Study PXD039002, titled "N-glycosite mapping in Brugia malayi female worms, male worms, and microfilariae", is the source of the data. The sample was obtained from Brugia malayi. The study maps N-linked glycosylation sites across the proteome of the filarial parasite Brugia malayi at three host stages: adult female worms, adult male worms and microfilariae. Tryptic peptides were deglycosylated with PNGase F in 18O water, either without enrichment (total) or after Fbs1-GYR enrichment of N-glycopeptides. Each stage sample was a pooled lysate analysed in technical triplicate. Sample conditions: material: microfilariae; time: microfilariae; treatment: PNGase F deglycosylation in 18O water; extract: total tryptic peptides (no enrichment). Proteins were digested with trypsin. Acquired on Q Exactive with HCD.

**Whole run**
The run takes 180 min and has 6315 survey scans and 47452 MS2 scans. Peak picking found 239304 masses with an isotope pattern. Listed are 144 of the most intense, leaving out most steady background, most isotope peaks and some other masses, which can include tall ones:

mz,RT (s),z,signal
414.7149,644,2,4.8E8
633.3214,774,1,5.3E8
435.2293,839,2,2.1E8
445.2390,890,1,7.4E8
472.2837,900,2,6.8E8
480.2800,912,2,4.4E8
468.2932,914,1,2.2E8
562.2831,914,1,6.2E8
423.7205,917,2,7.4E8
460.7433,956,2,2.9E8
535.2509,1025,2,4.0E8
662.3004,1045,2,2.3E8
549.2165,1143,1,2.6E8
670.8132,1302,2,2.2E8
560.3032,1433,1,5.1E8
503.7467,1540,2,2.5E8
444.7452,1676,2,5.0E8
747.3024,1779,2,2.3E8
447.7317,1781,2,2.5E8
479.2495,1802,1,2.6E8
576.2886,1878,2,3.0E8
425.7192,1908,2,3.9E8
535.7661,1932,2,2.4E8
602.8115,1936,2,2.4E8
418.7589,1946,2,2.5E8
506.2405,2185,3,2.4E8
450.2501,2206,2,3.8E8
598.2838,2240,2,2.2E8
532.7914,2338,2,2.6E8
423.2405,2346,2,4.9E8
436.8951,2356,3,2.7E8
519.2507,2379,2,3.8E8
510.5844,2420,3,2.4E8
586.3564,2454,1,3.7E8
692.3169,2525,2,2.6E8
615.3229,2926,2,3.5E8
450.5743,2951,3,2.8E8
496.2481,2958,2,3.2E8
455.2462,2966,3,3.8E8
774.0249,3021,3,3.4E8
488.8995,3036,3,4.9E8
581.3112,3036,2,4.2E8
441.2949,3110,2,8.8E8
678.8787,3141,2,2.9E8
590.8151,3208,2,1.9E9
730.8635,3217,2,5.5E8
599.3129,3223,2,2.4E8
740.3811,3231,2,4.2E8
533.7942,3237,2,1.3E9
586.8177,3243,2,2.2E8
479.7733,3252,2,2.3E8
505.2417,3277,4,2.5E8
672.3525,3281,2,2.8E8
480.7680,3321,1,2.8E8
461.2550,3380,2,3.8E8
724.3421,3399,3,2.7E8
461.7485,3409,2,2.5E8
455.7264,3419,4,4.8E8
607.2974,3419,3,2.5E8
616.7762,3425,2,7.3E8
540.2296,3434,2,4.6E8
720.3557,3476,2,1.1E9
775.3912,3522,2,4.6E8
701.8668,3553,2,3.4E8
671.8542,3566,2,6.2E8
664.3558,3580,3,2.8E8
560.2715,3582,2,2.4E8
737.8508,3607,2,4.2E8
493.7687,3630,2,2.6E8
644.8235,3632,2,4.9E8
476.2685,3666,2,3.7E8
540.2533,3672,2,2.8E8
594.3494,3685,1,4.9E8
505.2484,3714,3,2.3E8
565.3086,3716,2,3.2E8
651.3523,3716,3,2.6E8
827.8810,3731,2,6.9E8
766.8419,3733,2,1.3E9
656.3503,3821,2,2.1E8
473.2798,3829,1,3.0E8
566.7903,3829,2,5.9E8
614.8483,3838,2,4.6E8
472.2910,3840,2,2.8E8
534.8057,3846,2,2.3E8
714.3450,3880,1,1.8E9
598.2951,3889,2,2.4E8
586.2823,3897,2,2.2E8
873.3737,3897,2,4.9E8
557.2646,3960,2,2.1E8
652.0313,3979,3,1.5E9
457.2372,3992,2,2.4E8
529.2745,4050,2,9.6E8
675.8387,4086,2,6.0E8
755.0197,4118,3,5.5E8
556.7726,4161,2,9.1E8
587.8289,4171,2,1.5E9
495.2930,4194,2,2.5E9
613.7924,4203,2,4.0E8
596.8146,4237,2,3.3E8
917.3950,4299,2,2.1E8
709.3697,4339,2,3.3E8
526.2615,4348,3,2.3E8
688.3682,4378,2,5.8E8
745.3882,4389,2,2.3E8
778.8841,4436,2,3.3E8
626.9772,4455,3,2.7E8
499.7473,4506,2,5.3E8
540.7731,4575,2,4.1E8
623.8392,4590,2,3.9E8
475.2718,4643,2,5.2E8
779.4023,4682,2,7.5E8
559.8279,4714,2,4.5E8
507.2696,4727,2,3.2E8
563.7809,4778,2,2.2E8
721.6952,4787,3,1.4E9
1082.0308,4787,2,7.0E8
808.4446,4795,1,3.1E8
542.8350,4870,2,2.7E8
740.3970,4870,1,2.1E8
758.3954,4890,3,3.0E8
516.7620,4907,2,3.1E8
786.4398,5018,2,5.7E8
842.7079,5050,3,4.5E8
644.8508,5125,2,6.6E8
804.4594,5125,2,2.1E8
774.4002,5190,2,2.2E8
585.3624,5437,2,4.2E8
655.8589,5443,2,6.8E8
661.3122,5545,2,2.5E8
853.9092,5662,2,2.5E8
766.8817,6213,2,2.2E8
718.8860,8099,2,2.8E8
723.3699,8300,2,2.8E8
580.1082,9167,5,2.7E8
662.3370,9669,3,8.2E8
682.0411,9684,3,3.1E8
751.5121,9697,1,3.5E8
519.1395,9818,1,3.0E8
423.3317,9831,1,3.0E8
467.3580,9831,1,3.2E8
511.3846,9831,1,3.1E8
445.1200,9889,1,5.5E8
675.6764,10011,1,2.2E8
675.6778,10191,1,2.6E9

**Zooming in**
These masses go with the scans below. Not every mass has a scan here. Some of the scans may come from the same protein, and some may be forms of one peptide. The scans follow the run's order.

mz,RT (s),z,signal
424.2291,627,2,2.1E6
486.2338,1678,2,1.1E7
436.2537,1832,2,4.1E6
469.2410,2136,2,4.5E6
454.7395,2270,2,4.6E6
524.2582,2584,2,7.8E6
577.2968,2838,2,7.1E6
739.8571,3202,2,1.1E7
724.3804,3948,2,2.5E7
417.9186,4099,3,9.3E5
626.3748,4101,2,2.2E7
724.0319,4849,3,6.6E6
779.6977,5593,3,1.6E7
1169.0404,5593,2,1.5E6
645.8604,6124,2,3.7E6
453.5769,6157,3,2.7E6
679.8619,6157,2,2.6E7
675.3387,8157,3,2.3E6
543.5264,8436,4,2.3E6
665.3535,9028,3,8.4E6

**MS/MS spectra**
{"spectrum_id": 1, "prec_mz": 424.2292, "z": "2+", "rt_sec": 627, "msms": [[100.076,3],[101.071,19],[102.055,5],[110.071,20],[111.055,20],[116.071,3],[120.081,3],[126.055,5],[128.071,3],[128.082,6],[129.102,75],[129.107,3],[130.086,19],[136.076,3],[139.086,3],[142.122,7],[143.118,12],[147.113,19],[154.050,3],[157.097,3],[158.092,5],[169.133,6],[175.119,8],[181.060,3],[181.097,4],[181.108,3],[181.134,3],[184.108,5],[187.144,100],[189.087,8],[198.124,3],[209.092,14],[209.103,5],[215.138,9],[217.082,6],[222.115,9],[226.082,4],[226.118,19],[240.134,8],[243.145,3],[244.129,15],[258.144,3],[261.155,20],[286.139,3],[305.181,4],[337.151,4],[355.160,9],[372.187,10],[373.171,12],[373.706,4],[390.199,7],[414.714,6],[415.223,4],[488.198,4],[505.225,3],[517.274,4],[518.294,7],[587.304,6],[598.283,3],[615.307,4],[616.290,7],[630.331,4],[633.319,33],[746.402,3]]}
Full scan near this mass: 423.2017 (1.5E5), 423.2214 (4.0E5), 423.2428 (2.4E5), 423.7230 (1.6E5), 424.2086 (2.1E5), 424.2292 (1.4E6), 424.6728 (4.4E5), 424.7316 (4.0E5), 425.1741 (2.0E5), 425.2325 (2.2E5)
Ion assignments: y1+ +K = 147.113, y2+ +N = 261.155, y3+ +E = 390.199, y4+ +K = 518.294, y5+ +D = 633.319, y6+ +L = 746.402, y6++ = 373.706, b2+ +TL = 215.138, b5+ +DKE = 587.304, y1-H2O+ = 129.102, y1-NH3+ = 130.086, y2-H2O+ = 243.145, y2-NH3+ = 244.129, y3-H2O+ = 372.187, y3-NH3+ = 373.171, y5-H2O+ = 615.307, y5-NH3+ = 616.290, a2+ = 187.144, precursor-H2O++ = 415.223, internal KE-H2O = 240.134, internal KE = 258.144, Imm-E = 102.055
Candidate: TLDKENK
Estimated confidence: 99%
Protein: Glycerol-3-phosphate dehydrogenase (Bm6013, A0A4E9FJV0)

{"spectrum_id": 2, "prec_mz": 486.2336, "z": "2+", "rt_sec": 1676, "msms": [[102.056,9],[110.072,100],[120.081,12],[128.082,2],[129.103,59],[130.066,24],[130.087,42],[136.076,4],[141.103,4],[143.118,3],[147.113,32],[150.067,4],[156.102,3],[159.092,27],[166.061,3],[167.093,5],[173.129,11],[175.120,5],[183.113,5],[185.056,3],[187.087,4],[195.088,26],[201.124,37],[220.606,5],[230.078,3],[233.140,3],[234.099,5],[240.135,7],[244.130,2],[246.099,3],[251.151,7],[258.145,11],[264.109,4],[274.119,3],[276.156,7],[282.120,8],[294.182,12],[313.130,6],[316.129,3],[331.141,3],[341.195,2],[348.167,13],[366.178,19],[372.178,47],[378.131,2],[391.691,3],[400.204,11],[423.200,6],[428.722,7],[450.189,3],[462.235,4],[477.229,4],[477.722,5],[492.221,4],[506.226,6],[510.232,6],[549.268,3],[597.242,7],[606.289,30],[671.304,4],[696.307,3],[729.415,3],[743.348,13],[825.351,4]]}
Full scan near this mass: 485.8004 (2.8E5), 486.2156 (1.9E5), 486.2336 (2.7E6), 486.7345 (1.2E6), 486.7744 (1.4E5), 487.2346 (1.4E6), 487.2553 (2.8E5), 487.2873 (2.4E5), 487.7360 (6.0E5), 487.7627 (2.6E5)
Ion assignments: y1+ +K = 147.113, y2+ +E = 276.156, y3+ +W = 462.235, b2+ +EK = 258.145, b4+ +HD = 510.232, b5+ +W = 696.307, b6+ +E = 825.351, y1-H2O+ = 129.103, y1-NH3+ = 130.087, b2-H2O+ = 240.135, b4-H2O+ = 492.221, a1+ = 102.056, precursor-H2O++ = 477.229, precursor-NH3++ = 477.722, Imm-H = 110.072, Imm-W = 159.092
Candidate: EKHDWEK
Estimated confidence: 90%
Protein: BMA-GON-1, isoform e (Bma-gon-1, A0A1P6BZ30)

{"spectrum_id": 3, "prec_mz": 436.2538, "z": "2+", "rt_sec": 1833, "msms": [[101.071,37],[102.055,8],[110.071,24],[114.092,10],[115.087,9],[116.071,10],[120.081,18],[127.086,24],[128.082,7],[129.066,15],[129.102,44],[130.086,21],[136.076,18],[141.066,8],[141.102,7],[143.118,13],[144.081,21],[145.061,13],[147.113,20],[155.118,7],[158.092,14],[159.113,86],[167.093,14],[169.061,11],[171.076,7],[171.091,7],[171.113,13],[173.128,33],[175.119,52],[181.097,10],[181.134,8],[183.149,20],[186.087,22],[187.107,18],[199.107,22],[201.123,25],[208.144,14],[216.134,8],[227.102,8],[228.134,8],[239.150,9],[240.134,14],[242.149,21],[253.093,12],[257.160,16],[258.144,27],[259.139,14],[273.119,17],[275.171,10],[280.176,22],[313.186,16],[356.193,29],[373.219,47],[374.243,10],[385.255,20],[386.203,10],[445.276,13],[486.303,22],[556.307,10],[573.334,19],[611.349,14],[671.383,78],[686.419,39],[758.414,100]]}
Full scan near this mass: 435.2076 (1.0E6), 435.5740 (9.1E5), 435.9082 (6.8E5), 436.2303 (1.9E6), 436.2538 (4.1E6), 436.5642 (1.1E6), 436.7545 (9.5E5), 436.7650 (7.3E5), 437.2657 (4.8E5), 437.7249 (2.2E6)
Ion assignments: y1+ +R = 175.119, y3+ +PT = 373.219, y4+ +L = 486.303, y6+ +GQ = 671.383, y7+ +S = 758.414, b2+ +IS = 201.123, b3+ +G = 258.144, b4+ +Q = 386.203, y1-NH3+ = 158.092, y2-NH3+ = 259.139, y3-NH3+ = 356.193, b3-H2O+ = 240.134, a2+ = 173.128, internal SGQ = 273.119, Imm-Q = 101.071
Candidate: ISGQLPTR
Estimated confidence: 99%
Protein: Glycerol-3-phosphate dehydrogenase (Bm6013, A0A4E9FJV0)

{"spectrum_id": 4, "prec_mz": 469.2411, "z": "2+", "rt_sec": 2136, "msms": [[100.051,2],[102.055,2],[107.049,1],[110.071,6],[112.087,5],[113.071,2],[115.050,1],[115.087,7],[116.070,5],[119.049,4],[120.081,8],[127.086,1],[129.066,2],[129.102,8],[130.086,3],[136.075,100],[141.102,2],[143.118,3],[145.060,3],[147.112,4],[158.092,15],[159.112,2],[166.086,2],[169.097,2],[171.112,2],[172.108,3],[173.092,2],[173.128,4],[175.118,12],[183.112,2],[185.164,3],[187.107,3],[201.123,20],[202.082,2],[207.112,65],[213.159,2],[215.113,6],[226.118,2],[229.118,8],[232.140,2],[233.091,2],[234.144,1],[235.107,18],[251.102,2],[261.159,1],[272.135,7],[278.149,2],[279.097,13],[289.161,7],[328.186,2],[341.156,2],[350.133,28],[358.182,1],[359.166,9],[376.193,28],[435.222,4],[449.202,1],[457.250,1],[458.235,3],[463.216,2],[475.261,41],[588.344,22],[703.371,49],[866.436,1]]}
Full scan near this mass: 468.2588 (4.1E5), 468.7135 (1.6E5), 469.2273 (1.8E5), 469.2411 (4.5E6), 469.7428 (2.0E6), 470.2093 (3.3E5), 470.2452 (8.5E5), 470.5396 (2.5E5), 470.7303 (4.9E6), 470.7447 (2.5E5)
Ion assignments: y1+ +R = 175.118, y2+ +G = 232.140, y3+ +G = 289.161, y4+ +S = 376.193, y5+ +V = 475.261, y6+ +I = 588.344, y7+ +D = 703.371, y8+ +Y = 866.436, b2+ +AY = 235.107, b3+ +D = 350.133, b4+ +I = 463.216, y1-NH3+ = 158.092, y2-NH3+ = 215.113, y3-NH3+ = 272.135, y4-H2O+ = 358.182, y4-NH3+ = 359.166, y5-H2O+ = 457.250, y5-NH3+ = 458.235, a2+ = 207.112, a4+ = 435.222, internal GG = 115.050, internal SG = 145.060, internal VS-CO = 159.112, internal VS-H2O = 169.097, internal IV-CO = 185.164, internal VS = 187.107, internal DI-CO = 201.123, internal SGG = 202.082, internal IV = 213.159, internal DI = 229.118, internal YD-CO = 251.102, internal YD = 279.097, internal DIV = 328.186, Imm-R-NH3 = 112.087, Imm-Y = 136.075
Candidate: AYDIVSGGR
Estimated confidence: 99%
Protein: Glycerol-3-phosphate dehydrogenase (Bm6013, A0A4E9FJV0)

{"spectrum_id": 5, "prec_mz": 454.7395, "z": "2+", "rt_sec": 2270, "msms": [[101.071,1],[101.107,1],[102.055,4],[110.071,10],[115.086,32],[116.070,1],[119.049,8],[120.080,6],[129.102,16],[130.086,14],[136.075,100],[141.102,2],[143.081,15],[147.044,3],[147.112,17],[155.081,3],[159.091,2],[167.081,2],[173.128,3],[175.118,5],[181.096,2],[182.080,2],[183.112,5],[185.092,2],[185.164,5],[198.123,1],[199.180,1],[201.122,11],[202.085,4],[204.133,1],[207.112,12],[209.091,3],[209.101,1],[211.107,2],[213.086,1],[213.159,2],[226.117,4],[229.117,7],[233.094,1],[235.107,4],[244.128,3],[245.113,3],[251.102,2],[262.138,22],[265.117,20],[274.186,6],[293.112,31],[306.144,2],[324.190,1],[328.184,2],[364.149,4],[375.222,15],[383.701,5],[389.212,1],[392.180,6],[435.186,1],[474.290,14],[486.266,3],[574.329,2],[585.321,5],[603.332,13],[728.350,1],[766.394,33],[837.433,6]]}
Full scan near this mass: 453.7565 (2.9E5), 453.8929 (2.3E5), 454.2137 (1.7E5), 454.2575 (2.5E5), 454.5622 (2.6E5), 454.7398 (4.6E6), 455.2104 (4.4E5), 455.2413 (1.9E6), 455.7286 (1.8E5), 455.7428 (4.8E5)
Ion assignments: y1+ +K = 147.112, y2+ +D = 262.138, y3+ +L = 375.222, y4+ +V = 474.290, y5+ +E = 603.332, y6+ +Y = 766.394, y6++ = 383.701, y7+ +A = 837.433, b2+ +AA = 143.081, b3+ +Y = 306.144, b4+ +E = 435.186, y1-H2O+ = 129.102, y1-NH3+ = 130.086, y2-H2O+ = 244.128, y2-NH3+ = 245.113, y5-H2O+ = 585.321, a2+ = 115.086, internal VL-CO = 185.164, internal EV-CO = 201.122, internal AY-CO = 207.112, internal EV-H2O = 211.107, internal VL = 213.159, internal EV = 229.117, internal AY = 235.107, internal YE-CO = 265.117, internal YE = 293.112, internal VLD = 328.184, internal AYE = 364.149, internal YEV = 392.180, Imm-K = 101.107, Imm-E = 102.055, Imm-Y = 136.075
Candidate: AAYEVLDK
Estimated confidence: 99%
Protein: Glycerol-3-phosphate dehydrogenase (Bm6013, A0A4E9FJV0)

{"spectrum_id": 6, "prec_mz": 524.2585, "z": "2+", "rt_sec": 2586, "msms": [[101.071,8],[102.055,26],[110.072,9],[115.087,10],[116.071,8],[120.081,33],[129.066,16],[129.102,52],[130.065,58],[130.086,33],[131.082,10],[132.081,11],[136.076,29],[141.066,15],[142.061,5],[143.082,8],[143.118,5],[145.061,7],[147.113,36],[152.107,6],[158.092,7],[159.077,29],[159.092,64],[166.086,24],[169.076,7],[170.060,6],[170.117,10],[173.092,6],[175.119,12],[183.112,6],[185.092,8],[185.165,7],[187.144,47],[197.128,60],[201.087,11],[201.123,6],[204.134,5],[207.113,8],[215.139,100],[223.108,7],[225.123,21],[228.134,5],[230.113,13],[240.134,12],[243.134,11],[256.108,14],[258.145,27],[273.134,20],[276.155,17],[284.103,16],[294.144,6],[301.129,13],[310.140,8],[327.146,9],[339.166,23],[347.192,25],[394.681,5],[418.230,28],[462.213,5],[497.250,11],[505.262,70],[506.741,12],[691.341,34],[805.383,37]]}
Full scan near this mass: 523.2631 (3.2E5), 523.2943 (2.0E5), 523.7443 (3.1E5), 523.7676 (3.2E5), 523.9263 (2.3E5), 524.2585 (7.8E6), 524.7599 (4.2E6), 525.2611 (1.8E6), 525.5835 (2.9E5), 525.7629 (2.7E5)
Ion assignments: y1+ +K = 147.113, y2+ +E = 276.155, y3+ +A = 347.192, y4+ +A = 418.230, y5+ +S = 505.262, y6+ +W = 691.341, y7+ +N = 805.383, b2+ +EL = 243.134, y1-H2O+ = 129.102, y1-NH3+ = 130.086, y2-H2O+ = 258.145, y7-NH3++ = 394.681, b2-H2O+ = 225.123, b3-H2O+ = 339.166, a1+ = 102.055, a2+ = 215.139, internal AA-CO = 115.087, internal SA-CO = 131.082, internal SA-H2O = 141.066, internal AA = 143.082, internal SA = 159.077, internal AE-CO = 173.092, internal AE = 201.087, internal LN = 228.134, internal SAA = 230.113, internal NW-CO = 273.134, internal NW = 301.129, Imm-W = 159.092
Candidate: ELNWSAAEK
Estimated confidence: 99%
Protein: Glycerol-3-phosphate dehydrogenase (Bm6013, A0A4E9FJV0)

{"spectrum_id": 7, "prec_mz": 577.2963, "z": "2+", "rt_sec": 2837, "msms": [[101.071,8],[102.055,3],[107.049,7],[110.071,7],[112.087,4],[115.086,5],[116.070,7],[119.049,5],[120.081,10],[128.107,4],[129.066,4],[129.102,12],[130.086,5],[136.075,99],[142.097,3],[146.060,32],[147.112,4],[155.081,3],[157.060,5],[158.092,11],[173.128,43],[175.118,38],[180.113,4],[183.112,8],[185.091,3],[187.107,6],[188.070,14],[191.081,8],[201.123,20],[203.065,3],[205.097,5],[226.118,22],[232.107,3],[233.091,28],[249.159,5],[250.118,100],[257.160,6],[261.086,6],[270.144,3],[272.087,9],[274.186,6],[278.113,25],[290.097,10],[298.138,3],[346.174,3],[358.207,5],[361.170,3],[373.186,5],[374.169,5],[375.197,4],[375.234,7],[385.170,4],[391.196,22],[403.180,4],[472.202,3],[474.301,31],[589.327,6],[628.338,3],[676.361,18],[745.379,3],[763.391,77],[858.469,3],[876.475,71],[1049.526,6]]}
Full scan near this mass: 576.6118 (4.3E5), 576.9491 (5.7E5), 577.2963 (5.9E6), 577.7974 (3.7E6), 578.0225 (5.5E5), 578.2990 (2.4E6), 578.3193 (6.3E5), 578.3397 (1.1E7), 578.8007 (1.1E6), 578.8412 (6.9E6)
Ion assignments: y1+ +R = 175.118, y2+ +V = 274.186, y3+ +T = 375.234, y4+ +V = 474.301, y5+ +D = 589.327, y6+ +S = 676.361, y7+ +S = 763.391, y8+ +L = 876.475, b2+ +NY = 278.113, b3+ +L = 391.196, y1-NH3+ = 158.092, y2-NH3+ = 257.160, y3-NH3+ = 358.207, y7-H2O+ = 745.379, y8-H2O+ = 858.469, b2-NH3+ = 261.086, b3-H2O+ = 373.186, b3-NH3+ = 374.169, a2+ = 250.118, internal LS-CO = 173.128, internal LS-H2O = 183.112, internal LS = 201.123, internal SD = 203.065, internal SSD-H2O = 272.087, internal SSD = 290.097, internal LSSD = 403.180, Imm-R-NH3 = 112.087, Imm-Y = 136.075
Candidate: NYLSSDVTVR
Estimated confidence: 99%
Protein: Glycerol-3-phosphate dehydrogenase (Bm6013, A0A4E9FJV0)

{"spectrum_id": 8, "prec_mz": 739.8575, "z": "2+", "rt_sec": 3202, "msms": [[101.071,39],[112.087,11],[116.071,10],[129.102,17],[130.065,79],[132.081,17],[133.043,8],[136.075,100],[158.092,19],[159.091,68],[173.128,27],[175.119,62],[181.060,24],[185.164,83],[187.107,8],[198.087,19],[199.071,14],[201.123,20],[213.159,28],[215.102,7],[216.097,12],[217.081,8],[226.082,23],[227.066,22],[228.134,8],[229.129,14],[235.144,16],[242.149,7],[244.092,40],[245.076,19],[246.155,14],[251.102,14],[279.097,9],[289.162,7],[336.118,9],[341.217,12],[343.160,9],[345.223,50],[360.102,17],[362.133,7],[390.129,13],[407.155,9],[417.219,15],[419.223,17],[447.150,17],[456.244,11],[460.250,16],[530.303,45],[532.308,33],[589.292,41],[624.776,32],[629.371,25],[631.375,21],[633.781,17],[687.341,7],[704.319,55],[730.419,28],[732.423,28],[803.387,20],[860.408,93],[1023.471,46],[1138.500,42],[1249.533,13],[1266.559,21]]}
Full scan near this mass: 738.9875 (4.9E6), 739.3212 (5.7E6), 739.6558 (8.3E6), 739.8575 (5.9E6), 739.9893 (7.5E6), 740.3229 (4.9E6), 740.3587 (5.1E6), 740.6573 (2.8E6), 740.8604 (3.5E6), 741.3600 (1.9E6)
Ion assignments: y1+ +R = 175.119, y2+ +A = 246.155, y3+ +V = 345.223, y4+ +D = 460.250, y5+ +E = 589.292, y6+ +D = 704.319, y7+ +V = 803.387, y8+ +G = 860.408, y9+ +Y = 1023.471, y10+ +D = 1138.500, y11+ +Q = 1266.559, y11++ = 633.781, b2+ +LV = 213.159, b3+ +Q = 341.217, b4+ +D = 456.244, y1-NH3+ = 158.092, y2-NH3+ = 229.129, y11-NH3+ = 1249.533, y11-H2O++ = 624.776, a2+ = 185.164, internal VD-CO = 187.107, internal VD = 215.102, internal QD-CO = 216.097, internal DE-CO = 217.081, internal DE-H2O = 227.066, internal VQ = 228.134, internal QD = 244.092, internal DE = 245.076, internal DY-CO = 251.102, internal DY = 279.097, internal DYG = 336.118, internal VQD = 343.160, internal DED = 360.102, internal QDY = 407.155, Imm-Q = 101.071, Imm-R-NH3 = 112.087, Imm-Y = 136.075
Candidate: LVQDYGVDEDVAR
Estimated confidence: 99%
Protein: Glycerol-3-phosphate dehydrogenase (Bm6013, A0A4E9FJV0)

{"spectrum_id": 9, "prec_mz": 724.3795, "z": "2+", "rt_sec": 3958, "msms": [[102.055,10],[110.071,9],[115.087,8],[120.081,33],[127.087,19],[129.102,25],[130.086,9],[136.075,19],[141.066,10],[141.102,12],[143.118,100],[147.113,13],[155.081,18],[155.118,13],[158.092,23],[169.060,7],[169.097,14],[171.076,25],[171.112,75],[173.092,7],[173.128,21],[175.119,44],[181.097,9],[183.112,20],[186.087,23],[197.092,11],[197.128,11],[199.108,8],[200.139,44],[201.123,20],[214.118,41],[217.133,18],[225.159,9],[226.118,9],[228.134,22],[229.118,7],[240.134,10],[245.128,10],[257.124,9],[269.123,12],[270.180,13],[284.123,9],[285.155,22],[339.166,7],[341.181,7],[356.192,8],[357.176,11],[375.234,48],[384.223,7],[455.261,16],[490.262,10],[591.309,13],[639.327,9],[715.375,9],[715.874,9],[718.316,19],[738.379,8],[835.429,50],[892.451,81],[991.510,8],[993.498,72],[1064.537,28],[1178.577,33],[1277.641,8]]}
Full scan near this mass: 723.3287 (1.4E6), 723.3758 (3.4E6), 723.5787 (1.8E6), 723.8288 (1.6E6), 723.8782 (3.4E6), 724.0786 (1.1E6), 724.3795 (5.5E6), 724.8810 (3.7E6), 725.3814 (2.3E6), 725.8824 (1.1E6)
Ion assignments: y1+ +R = 175.119, y3+ +SI = 375.234, y4+ +D = 490.262, y5+ +T = 591.309, y6+ +F = 738.379, y7+ +P = 835.429, y8+ +G = 892.451, y9+ +T = 993.498, y10+ +A = 1064.537, y11+ +N = 1178.577, y12+ +V = 1277.641, y12++ = 639.327, b2+ +AV = 171.112, b3+ +V = 270.180, b4+ +N = 384.223, b5+ +A = 455.261, y1-NH3+ = 158.092, a2+ = 143.118, precursor-H2O++ = 715.375, internal GP-CO = 127.087, internal GP = 155.081, internal AT = 173.092, internal SI-CO = 173.128, internal SI-H2O = 183.112, internal NA = 186.087, internal SI = 201.123, internal VN = 214.118, internal PF-CO = 217.133, internal PF = 245.128, internal VNA = 285.155, Imm-F = 120.081, precursor-H2O++ 13C = 715.874
Candidate: AVVNATGPFTDSIR
Estimated confidence: 99%
Protein: Glycerol-3-phosphate dehydrogenase (Bm6013, A0A4E9FJV0)

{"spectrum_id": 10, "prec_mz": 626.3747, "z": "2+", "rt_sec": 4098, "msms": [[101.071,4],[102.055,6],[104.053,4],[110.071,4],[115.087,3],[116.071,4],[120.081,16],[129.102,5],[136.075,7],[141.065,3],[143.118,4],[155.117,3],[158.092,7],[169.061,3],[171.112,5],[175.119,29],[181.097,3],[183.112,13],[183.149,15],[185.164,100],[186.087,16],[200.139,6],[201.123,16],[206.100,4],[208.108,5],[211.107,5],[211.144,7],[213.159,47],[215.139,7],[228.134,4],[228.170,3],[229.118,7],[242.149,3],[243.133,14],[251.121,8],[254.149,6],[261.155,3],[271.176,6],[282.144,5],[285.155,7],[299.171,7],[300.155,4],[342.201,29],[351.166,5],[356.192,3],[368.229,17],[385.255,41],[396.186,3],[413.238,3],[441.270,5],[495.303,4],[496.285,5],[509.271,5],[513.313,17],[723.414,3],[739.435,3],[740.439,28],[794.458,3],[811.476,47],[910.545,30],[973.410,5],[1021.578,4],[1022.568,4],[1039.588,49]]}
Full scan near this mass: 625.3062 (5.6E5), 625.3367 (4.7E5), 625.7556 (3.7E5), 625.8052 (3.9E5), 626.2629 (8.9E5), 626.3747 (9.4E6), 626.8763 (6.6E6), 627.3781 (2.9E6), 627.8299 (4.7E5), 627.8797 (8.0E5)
Ion assignments: y1+ +R = 175.119, y3+ +PI = 385.255, y4+ +Q = 513.313, y6+ +NL = 740.439, y7+ +A = 811.476, y8+ +V = 910.545, y9+ +E = 1039.588, b2+ +VI = 213.159, b3+ +E = 342.201, b4+ +V = 441.270, b7+ +ANL = 739.435, y1-NH3+ = 158.092, y2-NH3+ = 271.176, y3-NH3+ = 368.229, y4-H2O+ = 495.303, y4-NH3+ = 496.285, y6-NH3+ = 723.414, y9-H2O+ = 1021.578, y9-NH3+ = 1022.568, a2+ = 185.164, internal VA-CO = 143.118, internal VA = 171.112, internal PI-CO = 183.149, internal AN = 186.087, internal NL-CO = 200.139, internal EV-CO = 201.123, internal EV-H2O = 211.107, internal PI = 211.144, internal IE-CO = 215.139, internal NL = 228.134, internal EV = 229.118, internal LQ = 242.149, internal IE = 243.133, internal EVA-H2O = 282.144, internal VAN = 285.155, internal ANL = 299.171, internal EVA = 300.155, internal NLQ = 356.192, internal IEVA = 413.238, Imm-Q = 101.071, Imm-E = 102.055
Candidate: VIEVANLQPIR
Estimated confidence: 99%
Protein: Glycerol-3-phosphate dehydrogenase (Bm6013, A0A4E9FJV0)

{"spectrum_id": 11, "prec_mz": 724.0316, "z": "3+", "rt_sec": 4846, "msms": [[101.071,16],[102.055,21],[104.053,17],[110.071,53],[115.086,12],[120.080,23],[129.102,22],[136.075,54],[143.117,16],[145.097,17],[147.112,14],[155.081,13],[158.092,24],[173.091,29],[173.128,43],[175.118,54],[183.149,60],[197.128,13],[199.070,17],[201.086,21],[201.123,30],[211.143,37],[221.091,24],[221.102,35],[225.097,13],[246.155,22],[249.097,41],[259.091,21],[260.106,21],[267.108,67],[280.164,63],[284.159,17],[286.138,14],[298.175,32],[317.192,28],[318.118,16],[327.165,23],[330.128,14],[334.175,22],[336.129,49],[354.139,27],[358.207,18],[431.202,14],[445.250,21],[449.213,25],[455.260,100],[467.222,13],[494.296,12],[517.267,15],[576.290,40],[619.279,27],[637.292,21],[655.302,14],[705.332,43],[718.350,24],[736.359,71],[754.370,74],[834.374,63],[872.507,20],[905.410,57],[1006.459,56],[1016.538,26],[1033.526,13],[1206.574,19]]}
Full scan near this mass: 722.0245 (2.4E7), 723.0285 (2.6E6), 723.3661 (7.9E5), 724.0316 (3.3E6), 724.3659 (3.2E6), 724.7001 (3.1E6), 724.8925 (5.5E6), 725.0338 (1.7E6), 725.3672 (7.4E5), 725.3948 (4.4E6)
Ion assignments: y1+ +R = 175.118, y2+ +A = 246.155, y3+ +A = 317.192, y4+ +Q = 445.250, y5+ +M = 576.290, y6+ +E = 705.332, y7+ +E = 834.374, y8+ +A = 905.410, y9+ +T = 1006.459, y11+ +SL = 1206.574, b2+ +EH = 267.108, b3+ +S = 354.139, b4+ +L = 467.222, b6+ +ST = 655.302, b7+ +V = 754.370, y1-NH3+ = 158.092, b2-H2O+ = 249.097, b3-H2O+ = 336.129, b4-H2O+ = 449.213, b6-H2O+ = 637.292, b7-H2O+ = 736.359, b10-H2O+ = 1033.526, b10-H2O++ = 517.267, a1+ = 102.055, precursor-NH3+++ = 718.350, internal TA-CO = 145.097, internal TA-H2O = 155.081, internal TA = 173.091, internal SL-CO = 173.128, internal PL-CO = 183.149, internal VP = 197.128, internal AE = 201.086, internal SL = 201.123, internal PL = 211.143, internal HS = 225.097, internal EE = 259.091, internal MQ = 260.106, internal TVP-H2O = 280.164, internal TVP = 298.175, internal AEE = 330.128, Imm-Q = 101.071, Imm-M = 104.053, Imm-H = 110.071
Candidate: EHSLSTVPLSLTAEEMQAAR
Estimated confidence: 99%
Protein: Glycerol-3-phosphate dehydrogenase (Bm6013, A0A4E9FJV0)
Probable co-eluting peptide: YGLVDAVYLPPNK (2+), giving y1+ = 147.112, b2+ = 221.091, b3+ = 334.175, y3+ = 358.207, y4+ = 455.260, y9+ = 1016.538

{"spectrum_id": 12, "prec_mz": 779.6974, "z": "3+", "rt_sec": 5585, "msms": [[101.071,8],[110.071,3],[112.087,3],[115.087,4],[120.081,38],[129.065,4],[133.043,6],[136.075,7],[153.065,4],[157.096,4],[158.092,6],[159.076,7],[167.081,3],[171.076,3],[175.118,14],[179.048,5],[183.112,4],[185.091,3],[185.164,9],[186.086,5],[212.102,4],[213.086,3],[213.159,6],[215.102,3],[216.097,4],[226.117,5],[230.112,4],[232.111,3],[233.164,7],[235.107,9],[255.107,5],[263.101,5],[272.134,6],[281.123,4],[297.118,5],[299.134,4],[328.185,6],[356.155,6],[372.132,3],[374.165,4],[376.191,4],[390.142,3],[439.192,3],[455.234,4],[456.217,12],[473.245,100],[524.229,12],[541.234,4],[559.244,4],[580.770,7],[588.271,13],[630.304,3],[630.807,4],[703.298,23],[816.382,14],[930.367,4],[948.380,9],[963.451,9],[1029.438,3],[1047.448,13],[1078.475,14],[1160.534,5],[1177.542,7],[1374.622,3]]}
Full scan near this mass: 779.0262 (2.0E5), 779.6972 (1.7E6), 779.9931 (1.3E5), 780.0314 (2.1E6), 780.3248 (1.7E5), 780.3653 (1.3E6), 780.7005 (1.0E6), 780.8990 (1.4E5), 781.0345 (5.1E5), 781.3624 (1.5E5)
Ion assignments: y1+ +R = 175.118, y3+ +SN = 376.191, y4+ +P = 473.245, y5+ +D = 588.271, y6+ +D = 703.298, y7+ +I = 816.382, y8+ +F = 963.451, y9+ +D = 1078.475, y10+ +V = 1177.542, b2+ +TG = 159.076, b4+ +SQ = 374.165, b6+ +GQ = 559.244, b9+ +C[+57.0215]TQ = 948.380, b10+ +V = 1047.448, b11+ +L = 1160.534, b13+ +VD = 1374.622, y1-NH3+ = 158.092, y2-NH3+ = 272.134, y4-H2O+ = 455.234, y4-NH3+ = 456.217, b4-H2O+ = 356.155, b6-H2O+ = 541.234, b9-H2O+ = 930.367, b10-H2O+ = 1029.438, internal PS-CO = 157.096, internal PS-H2O = 167.081, internal PS = 185.091, internal VL-CO = 185.164, internal QG = 186.086, internal TQ-H2O = 212.102, internal DP = 213.086, internal VL = 213.159, internal VD = 215.102, internal SQ = 216.097, internal TQ = 230.112, internal DF-CO = 235.107, internal DF = 263.101, internal PSN-H2O = 281.123, internal PSN = 299.134, internal LVD = 328.185, internal QC[+57.0215]T-H2O = 372.132, internal QC[+57.0215]T = 390.142, Imm-Q = 101.071, Imm-R-NH3 = 112.087, Imm-F = 120.081, Imm-C(cam) = 133.043
Candidate: TGSQGQC[+57.0215]TQVLVDFIDDPSNR
Estimated confidence: 99%
Protein: Small ribosomal subunit protein eS28 (bma-rps-28, A0A0K0J071)

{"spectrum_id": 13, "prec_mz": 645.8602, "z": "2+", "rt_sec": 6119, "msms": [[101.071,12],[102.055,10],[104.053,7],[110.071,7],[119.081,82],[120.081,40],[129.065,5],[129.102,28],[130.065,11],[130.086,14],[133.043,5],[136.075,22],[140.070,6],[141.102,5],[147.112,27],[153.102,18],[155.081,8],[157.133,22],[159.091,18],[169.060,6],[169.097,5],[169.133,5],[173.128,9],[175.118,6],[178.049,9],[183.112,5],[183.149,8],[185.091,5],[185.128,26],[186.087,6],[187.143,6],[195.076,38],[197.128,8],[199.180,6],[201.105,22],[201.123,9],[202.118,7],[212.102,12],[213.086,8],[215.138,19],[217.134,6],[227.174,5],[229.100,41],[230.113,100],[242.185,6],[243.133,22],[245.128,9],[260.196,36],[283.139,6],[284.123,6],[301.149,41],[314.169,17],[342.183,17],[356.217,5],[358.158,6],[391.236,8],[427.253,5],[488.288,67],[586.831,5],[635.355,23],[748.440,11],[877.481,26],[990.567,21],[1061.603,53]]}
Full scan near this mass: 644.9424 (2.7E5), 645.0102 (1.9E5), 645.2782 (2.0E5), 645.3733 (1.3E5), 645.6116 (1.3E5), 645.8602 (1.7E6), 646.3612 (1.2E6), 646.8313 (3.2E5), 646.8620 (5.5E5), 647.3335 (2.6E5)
Ion assignments: y1+ +K = 147.112, y2+ +L = 260.196, y3+ +M = 391.236, y4+ +P = 488.288, y5+ +F = 635.355, y6+ +L = 748.440, y7+ +E = 877.481, y8+ +L = 990.567, y9+ +A = 1061.603, b2+ +TQ = 230.113, b3+ +A = 301.149, y1-H2O+ = 129.102, y1-NH3+ = 130.086, y2-H2O+ = 242.185, b2-H2O+ = 212.102, b2-NH3+ = 213.086, b3-H2O+ = 283.139, b3-NH3+ = 284.123, a2+ = 202.118, internal AL-CO = 157.133, internal AL = 185.128, internal PM-CO = 201.105, internal LE-CO = 215.138, internal FP-CO = 217.134, internal PM = 229.100, internal LE = 243.133, internal FP = 245.128, internal ALE = 314.169, internal PML = 342.183, internal LEL = 356.217, internal ALEL = 427.253, Imm-Q = 101.071, Imm-E = 102.055, Imm-M = 104.053, Imm-F = 120.081
Candidate: TQALELFPMLK
Estimated confidence: 99%
Protein: Glycerol-3-phosphate dehydrogenase (Bm6013, A0A4E9FJV0)

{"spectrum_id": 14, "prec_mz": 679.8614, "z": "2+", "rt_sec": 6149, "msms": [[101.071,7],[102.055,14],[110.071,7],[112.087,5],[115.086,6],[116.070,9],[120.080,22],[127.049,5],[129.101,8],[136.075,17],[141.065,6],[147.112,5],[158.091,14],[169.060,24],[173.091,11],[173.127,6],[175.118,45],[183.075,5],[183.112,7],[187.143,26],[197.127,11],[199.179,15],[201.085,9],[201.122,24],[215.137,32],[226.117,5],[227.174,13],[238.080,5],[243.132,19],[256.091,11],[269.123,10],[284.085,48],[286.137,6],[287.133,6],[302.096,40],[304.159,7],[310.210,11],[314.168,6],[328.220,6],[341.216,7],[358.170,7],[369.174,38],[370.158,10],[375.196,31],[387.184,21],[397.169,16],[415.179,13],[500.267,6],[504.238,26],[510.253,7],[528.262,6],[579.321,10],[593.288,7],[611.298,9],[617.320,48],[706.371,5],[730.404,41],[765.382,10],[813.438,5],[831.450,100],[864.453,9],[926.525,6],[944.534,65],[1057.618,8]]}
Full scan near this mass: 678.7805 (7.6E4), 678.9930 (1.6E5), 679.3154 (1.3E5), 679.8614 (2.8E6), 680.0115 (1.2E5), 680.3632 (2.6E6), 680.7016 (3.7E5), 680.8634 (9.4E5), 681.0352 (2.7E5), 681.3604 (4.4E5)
Ion assignments: y1+ +R = 175.118, y2+ +E = 304.159, y3+ +A = 375.196, y4+ +E = 504.238, y5+ +L = 617.320, y6+ +L = 730.404, y7+ +T = 831.450, y8+ +L = 944.534, y9+ +I = 1057.618, b3+ +EGD = 302.096, b4+ +I = 415.179, b5+ +L = 528.262, y1-NH3+ = 158.091, y2-NH3+ = 287.133, y3-NH3+ = 358.170, y7-H2O+ = 813.438, y8-H2O+ = 926.525, b2-H2O+ = 169.060, b3-H2O+ = 284.085, b4-H2O+ = 397.169, b5-H2O+ = 510.253, b6-H2O+ = 611.298, a1+ = 102.055, a4+ = 387.184, a5+ = 500.267, internal EA-CO = 173.091, internal EA-H2O = 183.075, internal LT-CO = 187.143, internal LT-H2O = 197.127, internal IL-CO = 199.179, internal EA = 201.085, internal LT = 215.137, internal IL = 227.174, internal LE = 243.132, internal GDI = 286.137, internal ILT-H2O = 310.210, internal LEA = 314.168, internal ILT = 328.220, Imm-R-NH3 = 112.087
Candidate: EGDILTLLEAER
Estimated confidence: 99%
Protein: Small ribosomal subunit protein eS28 (bma-rps-28, A0A0K0J071)

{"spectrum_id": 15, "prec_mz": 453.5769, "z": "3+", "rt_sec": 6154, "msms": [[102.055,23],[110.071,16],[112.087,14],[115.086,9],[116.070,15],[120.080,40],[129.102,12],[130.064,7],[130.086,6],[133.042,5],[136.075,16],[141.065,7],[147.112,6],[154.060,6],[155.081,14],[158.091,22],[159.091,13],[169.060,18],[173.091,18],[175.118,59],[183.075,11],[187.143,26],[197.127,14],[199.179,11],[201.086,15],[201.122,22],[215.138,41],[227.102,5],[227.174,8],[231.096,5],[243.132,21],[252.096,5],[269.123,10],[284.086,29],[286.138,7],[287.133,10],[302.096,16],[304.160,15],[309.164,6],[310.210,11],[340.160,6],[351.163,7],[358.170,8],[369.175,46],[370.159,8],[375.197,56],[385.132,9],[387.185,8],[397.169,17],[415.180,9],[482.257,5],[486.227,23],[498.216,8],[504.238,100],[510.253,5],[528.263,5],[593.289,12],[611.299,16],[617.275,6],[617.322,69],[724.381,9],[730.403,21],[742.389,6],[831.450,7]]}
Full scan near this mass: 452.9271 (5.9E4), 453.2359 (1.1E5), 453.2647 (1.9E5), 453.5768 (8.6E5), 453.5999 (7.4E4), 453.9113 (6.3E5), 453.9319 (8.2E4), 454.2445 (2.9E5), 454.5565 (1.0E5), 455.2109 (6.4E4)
The same neutral mass as scan 14, in a different charge state and at about the same time. Shared peaks include scan 14's b5+, y1+, y2+, y3+, y4+, y5+, y6+ and y7+.
Ion assignments: y1+ +R = 175.118, y2+ +E = 304.160, y3+ +A = 375.197, y4+ +E = 504.238, y5+ +L = 617.322, y5++ = 309.164, y6+ +L = 730.403, y7+ +T = 831.450, b3+ +EGD = 302.096, b4+ +I = 415.180, b5+ +L = 528.263, b7+ +TL = 742.389, y1-NH3+ = 158.091, y2-NH3+ = 287.133, y3-NH3+ = 358.170, y4-H2O+ = 486.227, b2-H2O+ = 169.060, b3-H2O+ = 284.086, b4-H2O+ = 397.169, b5-H2O+ = 510.253, b6-H2O+ = 611.299, b7-H2O+ = 724.381, a1+ = 102.055, a4+ = 387.185, internal EA-CO = 173.091, internal EA-H2O = 183.075, internal LT-CO = 187.143, internal LT-H2O = 197.127, internal IL-CO = 199.179, internal EA = 201.086, internal LT = 215.138, internal IL = 227.174, internal LE = 243.132, internal GDI = 286.138, Imm-R-NH3 = 112.087
Candidate: EGDILTLLEAER
Estimated confidence: 99%
Protein: Small ribosomal subunit protein eS28 (bma-rps-28, A0A0K0J071)

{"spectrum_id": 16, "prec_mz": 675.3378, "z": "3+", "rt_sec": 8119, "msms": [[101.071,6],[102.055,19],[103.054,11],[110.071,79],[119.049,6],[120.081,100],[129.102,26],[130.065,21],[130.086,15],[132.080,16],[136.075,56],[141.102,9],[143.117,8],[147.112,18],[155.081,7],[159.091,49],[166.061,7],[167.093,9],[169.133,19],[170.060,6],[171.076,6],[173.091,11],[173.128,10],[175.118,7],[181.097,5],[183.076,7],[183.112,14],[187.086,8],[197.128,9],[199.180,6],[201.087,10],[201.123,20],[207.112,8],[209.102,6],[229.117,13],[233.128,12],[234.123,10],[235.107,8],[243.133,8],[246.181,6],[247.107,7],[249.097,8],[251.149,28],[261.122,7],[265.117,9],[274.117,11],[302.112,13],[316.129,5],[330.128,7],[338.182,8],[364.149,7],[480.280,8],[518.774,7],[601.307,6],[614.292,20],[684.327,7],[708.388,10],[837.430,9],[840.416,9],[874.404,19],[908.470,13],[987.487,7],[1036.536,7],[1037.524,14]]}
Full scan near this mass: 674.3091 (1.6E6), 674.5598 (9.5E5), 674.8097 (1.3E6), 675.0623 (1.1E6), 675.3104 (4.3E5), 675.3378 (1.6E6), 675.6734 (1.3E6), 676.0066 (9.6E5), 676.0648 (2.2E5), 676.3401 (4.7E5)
Ion assignments: y1+ +K = 147.112, y2+ +V = 246.181, y4+ +YA = 480.280, y6+ +VE = 708.388, y7+ +E = 837.430, y8+ +A = 908.470, b2+ +LH = 251.149, b3+ +S = 338.182, b5+ +EF = 614.292, b7+ +PY = 874.404, b8+ +I = 987.487, y1-H2O+ = 129.102, y1-NH3+ = 130.086, internal EA-CO = 173.091, internal EA-H2O = 183.076, internal EA = 201.087, internal EV-CO = 201.123, internal YA-CO = 207.112, internal EV = 229.117, internal PY-CO = 233.128, internal YA = 235.107, internal IE = 243.133, internal PY = 261.122, internal EAE = 330.128, internal SEF = 364.149, Imm-E = 102.055, Imm-H = 110.071, Imm-F = 120.081, Imm-Y = 136.075
Candidate: LHSEFPYIEAEVEYAVK
Estimated confidence: 99%
Protein: Glycerol-3-phosphate dehydrogenase (Bm6013, A0A4E9FJV0)

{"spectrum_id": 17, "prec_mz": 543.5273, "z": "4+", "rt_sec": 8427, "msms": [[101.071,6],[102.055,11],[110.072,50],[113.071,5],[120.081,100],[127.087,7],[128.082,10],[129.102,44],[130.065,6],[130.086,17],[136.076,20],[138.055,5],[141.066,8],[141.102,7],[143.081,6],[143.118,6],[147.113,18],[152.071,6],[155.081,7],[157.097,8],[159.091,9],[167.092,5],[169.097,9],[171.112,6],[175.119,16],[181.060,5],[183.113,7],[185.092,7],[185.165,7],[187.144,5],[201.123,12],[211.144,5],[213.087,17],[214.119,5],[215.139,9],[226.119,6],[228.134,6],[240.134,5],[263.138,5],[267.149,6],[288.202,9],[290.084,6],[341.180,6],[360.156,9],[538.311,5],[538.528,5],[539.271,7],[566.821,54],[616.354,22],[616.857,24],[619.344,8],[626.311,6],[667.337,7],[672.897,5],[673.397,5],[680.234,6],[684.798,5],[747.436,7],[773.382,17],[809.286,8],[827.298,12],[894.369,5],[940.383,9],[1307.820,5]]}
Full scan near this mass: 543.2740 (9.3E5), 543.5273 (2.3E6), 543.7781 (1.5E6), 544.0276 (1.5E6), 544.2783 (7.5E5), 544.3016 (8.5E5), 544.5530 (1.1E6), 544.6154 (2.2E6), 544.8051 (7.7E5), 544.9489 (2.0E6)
Ion assignments: -
Candidate: no peptide assigned

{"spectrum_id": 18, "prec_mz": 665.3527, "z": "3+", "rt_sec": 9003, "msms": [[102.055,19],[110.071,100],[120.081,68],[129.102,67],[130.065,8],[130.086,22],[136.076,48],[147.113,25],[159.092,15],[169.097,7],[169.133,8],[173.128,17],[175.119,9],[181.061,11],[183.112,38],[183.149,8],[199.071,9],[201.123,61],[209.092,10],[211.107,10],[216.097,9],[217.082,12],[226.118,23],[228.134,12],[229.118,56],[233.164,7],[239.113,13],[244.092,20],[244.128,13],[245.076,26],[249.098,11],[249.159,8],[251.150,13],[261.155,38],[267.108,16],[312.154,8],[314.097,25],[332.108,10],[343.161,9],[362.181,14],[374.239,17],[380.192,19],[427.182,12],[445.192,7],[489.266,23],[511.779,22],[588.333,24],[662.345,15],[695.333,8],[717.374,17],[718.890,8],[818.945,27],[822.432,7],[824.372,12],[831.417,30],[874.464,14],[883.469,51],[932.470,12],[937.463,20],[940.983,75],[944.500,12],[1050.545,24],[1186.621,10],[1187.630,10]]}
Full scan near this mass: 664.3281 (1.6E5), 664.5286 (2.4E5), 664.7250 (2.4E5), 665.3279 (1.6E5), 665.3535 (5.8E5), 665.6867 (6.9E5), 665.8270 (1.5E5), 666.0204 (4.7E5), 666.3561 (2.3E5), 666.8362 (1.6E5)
Ion assignments: y1+ +K = 147.113, y2+ +N = 261.155, y3+ +L = 374.239, y4+ +D = 489.266, y5+ +V = 588.333, y6+ +E = 717.374, y7+ +N = 831.417, y8+ +L = 944.500, y10+ +EL = 1186.621, y11++ +H = 662.345, y12++ +L = 718.890, y14++ +SL = 818.945, y15++ +E = 883.469, y16++ +D = 940.983, b2+ +ID = 229.118, b4+ +ES = 445.192, b8+ = 937.463, b9+ +L = 1050.545, y1-H2O+ = 129.102, y1-NH3+ = 130.086, y2-NH3+ = 244.128, y15-H2O++ = 874.464, y16-NH3++ = 932.470, b2-H2O+ = 211.107, b4-H2O+ = 427.182, a2+ = 201.123, internal ES-H2O = 199.071, internal NE-CO = 216.097, internal ES = 217.082, internal LN = 228.134, internal HE-CO = 239.113, internal NE = 244.092, internal DE = 245.076, internal HE-H2O = 249.098, internal LH = 251.150, internal HE = 267.108, internal DES-H2O = 314.097, internal DES = 332.108, internal NEV = 343.161, internal LHE-H2O = 362.181, internal LHE = 380.192, Imm-E = 102.055, Imm-H = 110.071, y10+ 13C = 1187.630
Candidate: IDESLLHELLNEVDLNK
Estimated confidence: 99%
Protein: Glycerol-3-phosphate dehydrogenase (Bm6013, A0A4E9FJV0)

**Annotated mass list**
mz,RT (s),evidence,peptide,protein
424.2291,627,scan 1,TLDKENK,Glycerol-3-phosphate dehydrogenase (A0A4E9FJV0)
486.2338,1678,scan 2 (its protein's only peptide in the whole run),EKHDWEK,Bma-gon-1 (rests on one peptide)
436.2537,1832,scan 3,ISGQLPTR,Glycerol-3-phosphate dehydrogenase (A0A4E9FJV0)
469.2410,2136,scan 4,AYDIVSGGR,Glycerol-3-phosphate dehydrogenase (A0A4E9FJV0)
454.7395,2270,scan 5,AAYEVLDK,Glycerol-3-phosphate dehydrogenase (A0A4E9FJV0)
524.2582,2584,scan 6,ELNWSAAEK,Glycerol-3-phosphate dehydrogenase (A0A4E9FJV0)
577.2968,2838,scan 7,NYLSSDVTVR,Glycerol-3-phosphate dehydrogenase (A0A4E9FJV0)
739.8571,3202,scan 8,LVQDYGVDEDVAR,Glycerol-3-phosphate dehydrogenase (A0A4E9FJV0)
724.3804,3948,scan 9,AVVNATGPFTDSIR,Glycerol-3-phosphate dehydrogenase (A0A4E9FJV0)
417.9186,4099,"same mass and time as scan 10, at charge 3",VIEVANLQPIR,Glycerol-3-phosphate dehydrogenase (A0A4E9FJV0)
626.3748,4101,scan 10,VIEVANLQPIR,Glycerol-3-phosphate dehydrogenase (A0A4E9FJV0)
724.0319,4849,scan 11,EHSLSTVPLSLTAEEMQAAR,Glycerol-3-phosphate dehydrogenase (A0A4E9FJV0)
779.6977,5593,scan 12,TGSQGQC[+57.0215]TQVLVDFIDDPSNR,bma-rps-28
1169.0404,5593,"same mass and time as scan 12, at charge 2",TGSQGQC[+57.0215]TQVLVDFIDDPSNR,bma-rps-28
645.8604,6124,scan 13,TQALELFPMLK,Glycerol-3-phosphate dehydrogenase (A0A4E9FJV0)
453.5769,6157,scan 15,EGDILTLLEAER,bma-rps-28
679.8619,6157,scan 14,EGDILTLLEAER,bma-rps-28
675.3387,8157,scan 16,LHSEFPYIEAEVEYAVK,Glycerol-3-phosphate dehydrogenase (A0A4E9FJV0)
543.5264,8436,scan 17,unknown,-
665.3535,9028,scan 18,IDESLLHELLNEVDLNK,Glycerol-3-phosphate dehydrogenase (A0A4E9FJV0)

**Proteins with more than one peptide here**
- Scans 1, 3, 4, 5, 6, 7, 8, 9, 10, 11, 13, 16 and 18: 13 peptides of Glycerol-3-phosphate dehydrogenase (Bm6013, A0A4E9FJV0). These scans cover residues 62-69, 190-198, 209-219, 291-304, 387-396, 457-467, 490-502, 533-549, 572-579, 587-595, 616-635, 640-646 and 665-681 of its 728 residues.
- Scans 12, 14 and 15: 2 peptides of Small ribosomal subunit protein eS28 (bma-rps-28, A0A0K0J071). These scans cover residues 17-37 and 49-60 of its 66 residues.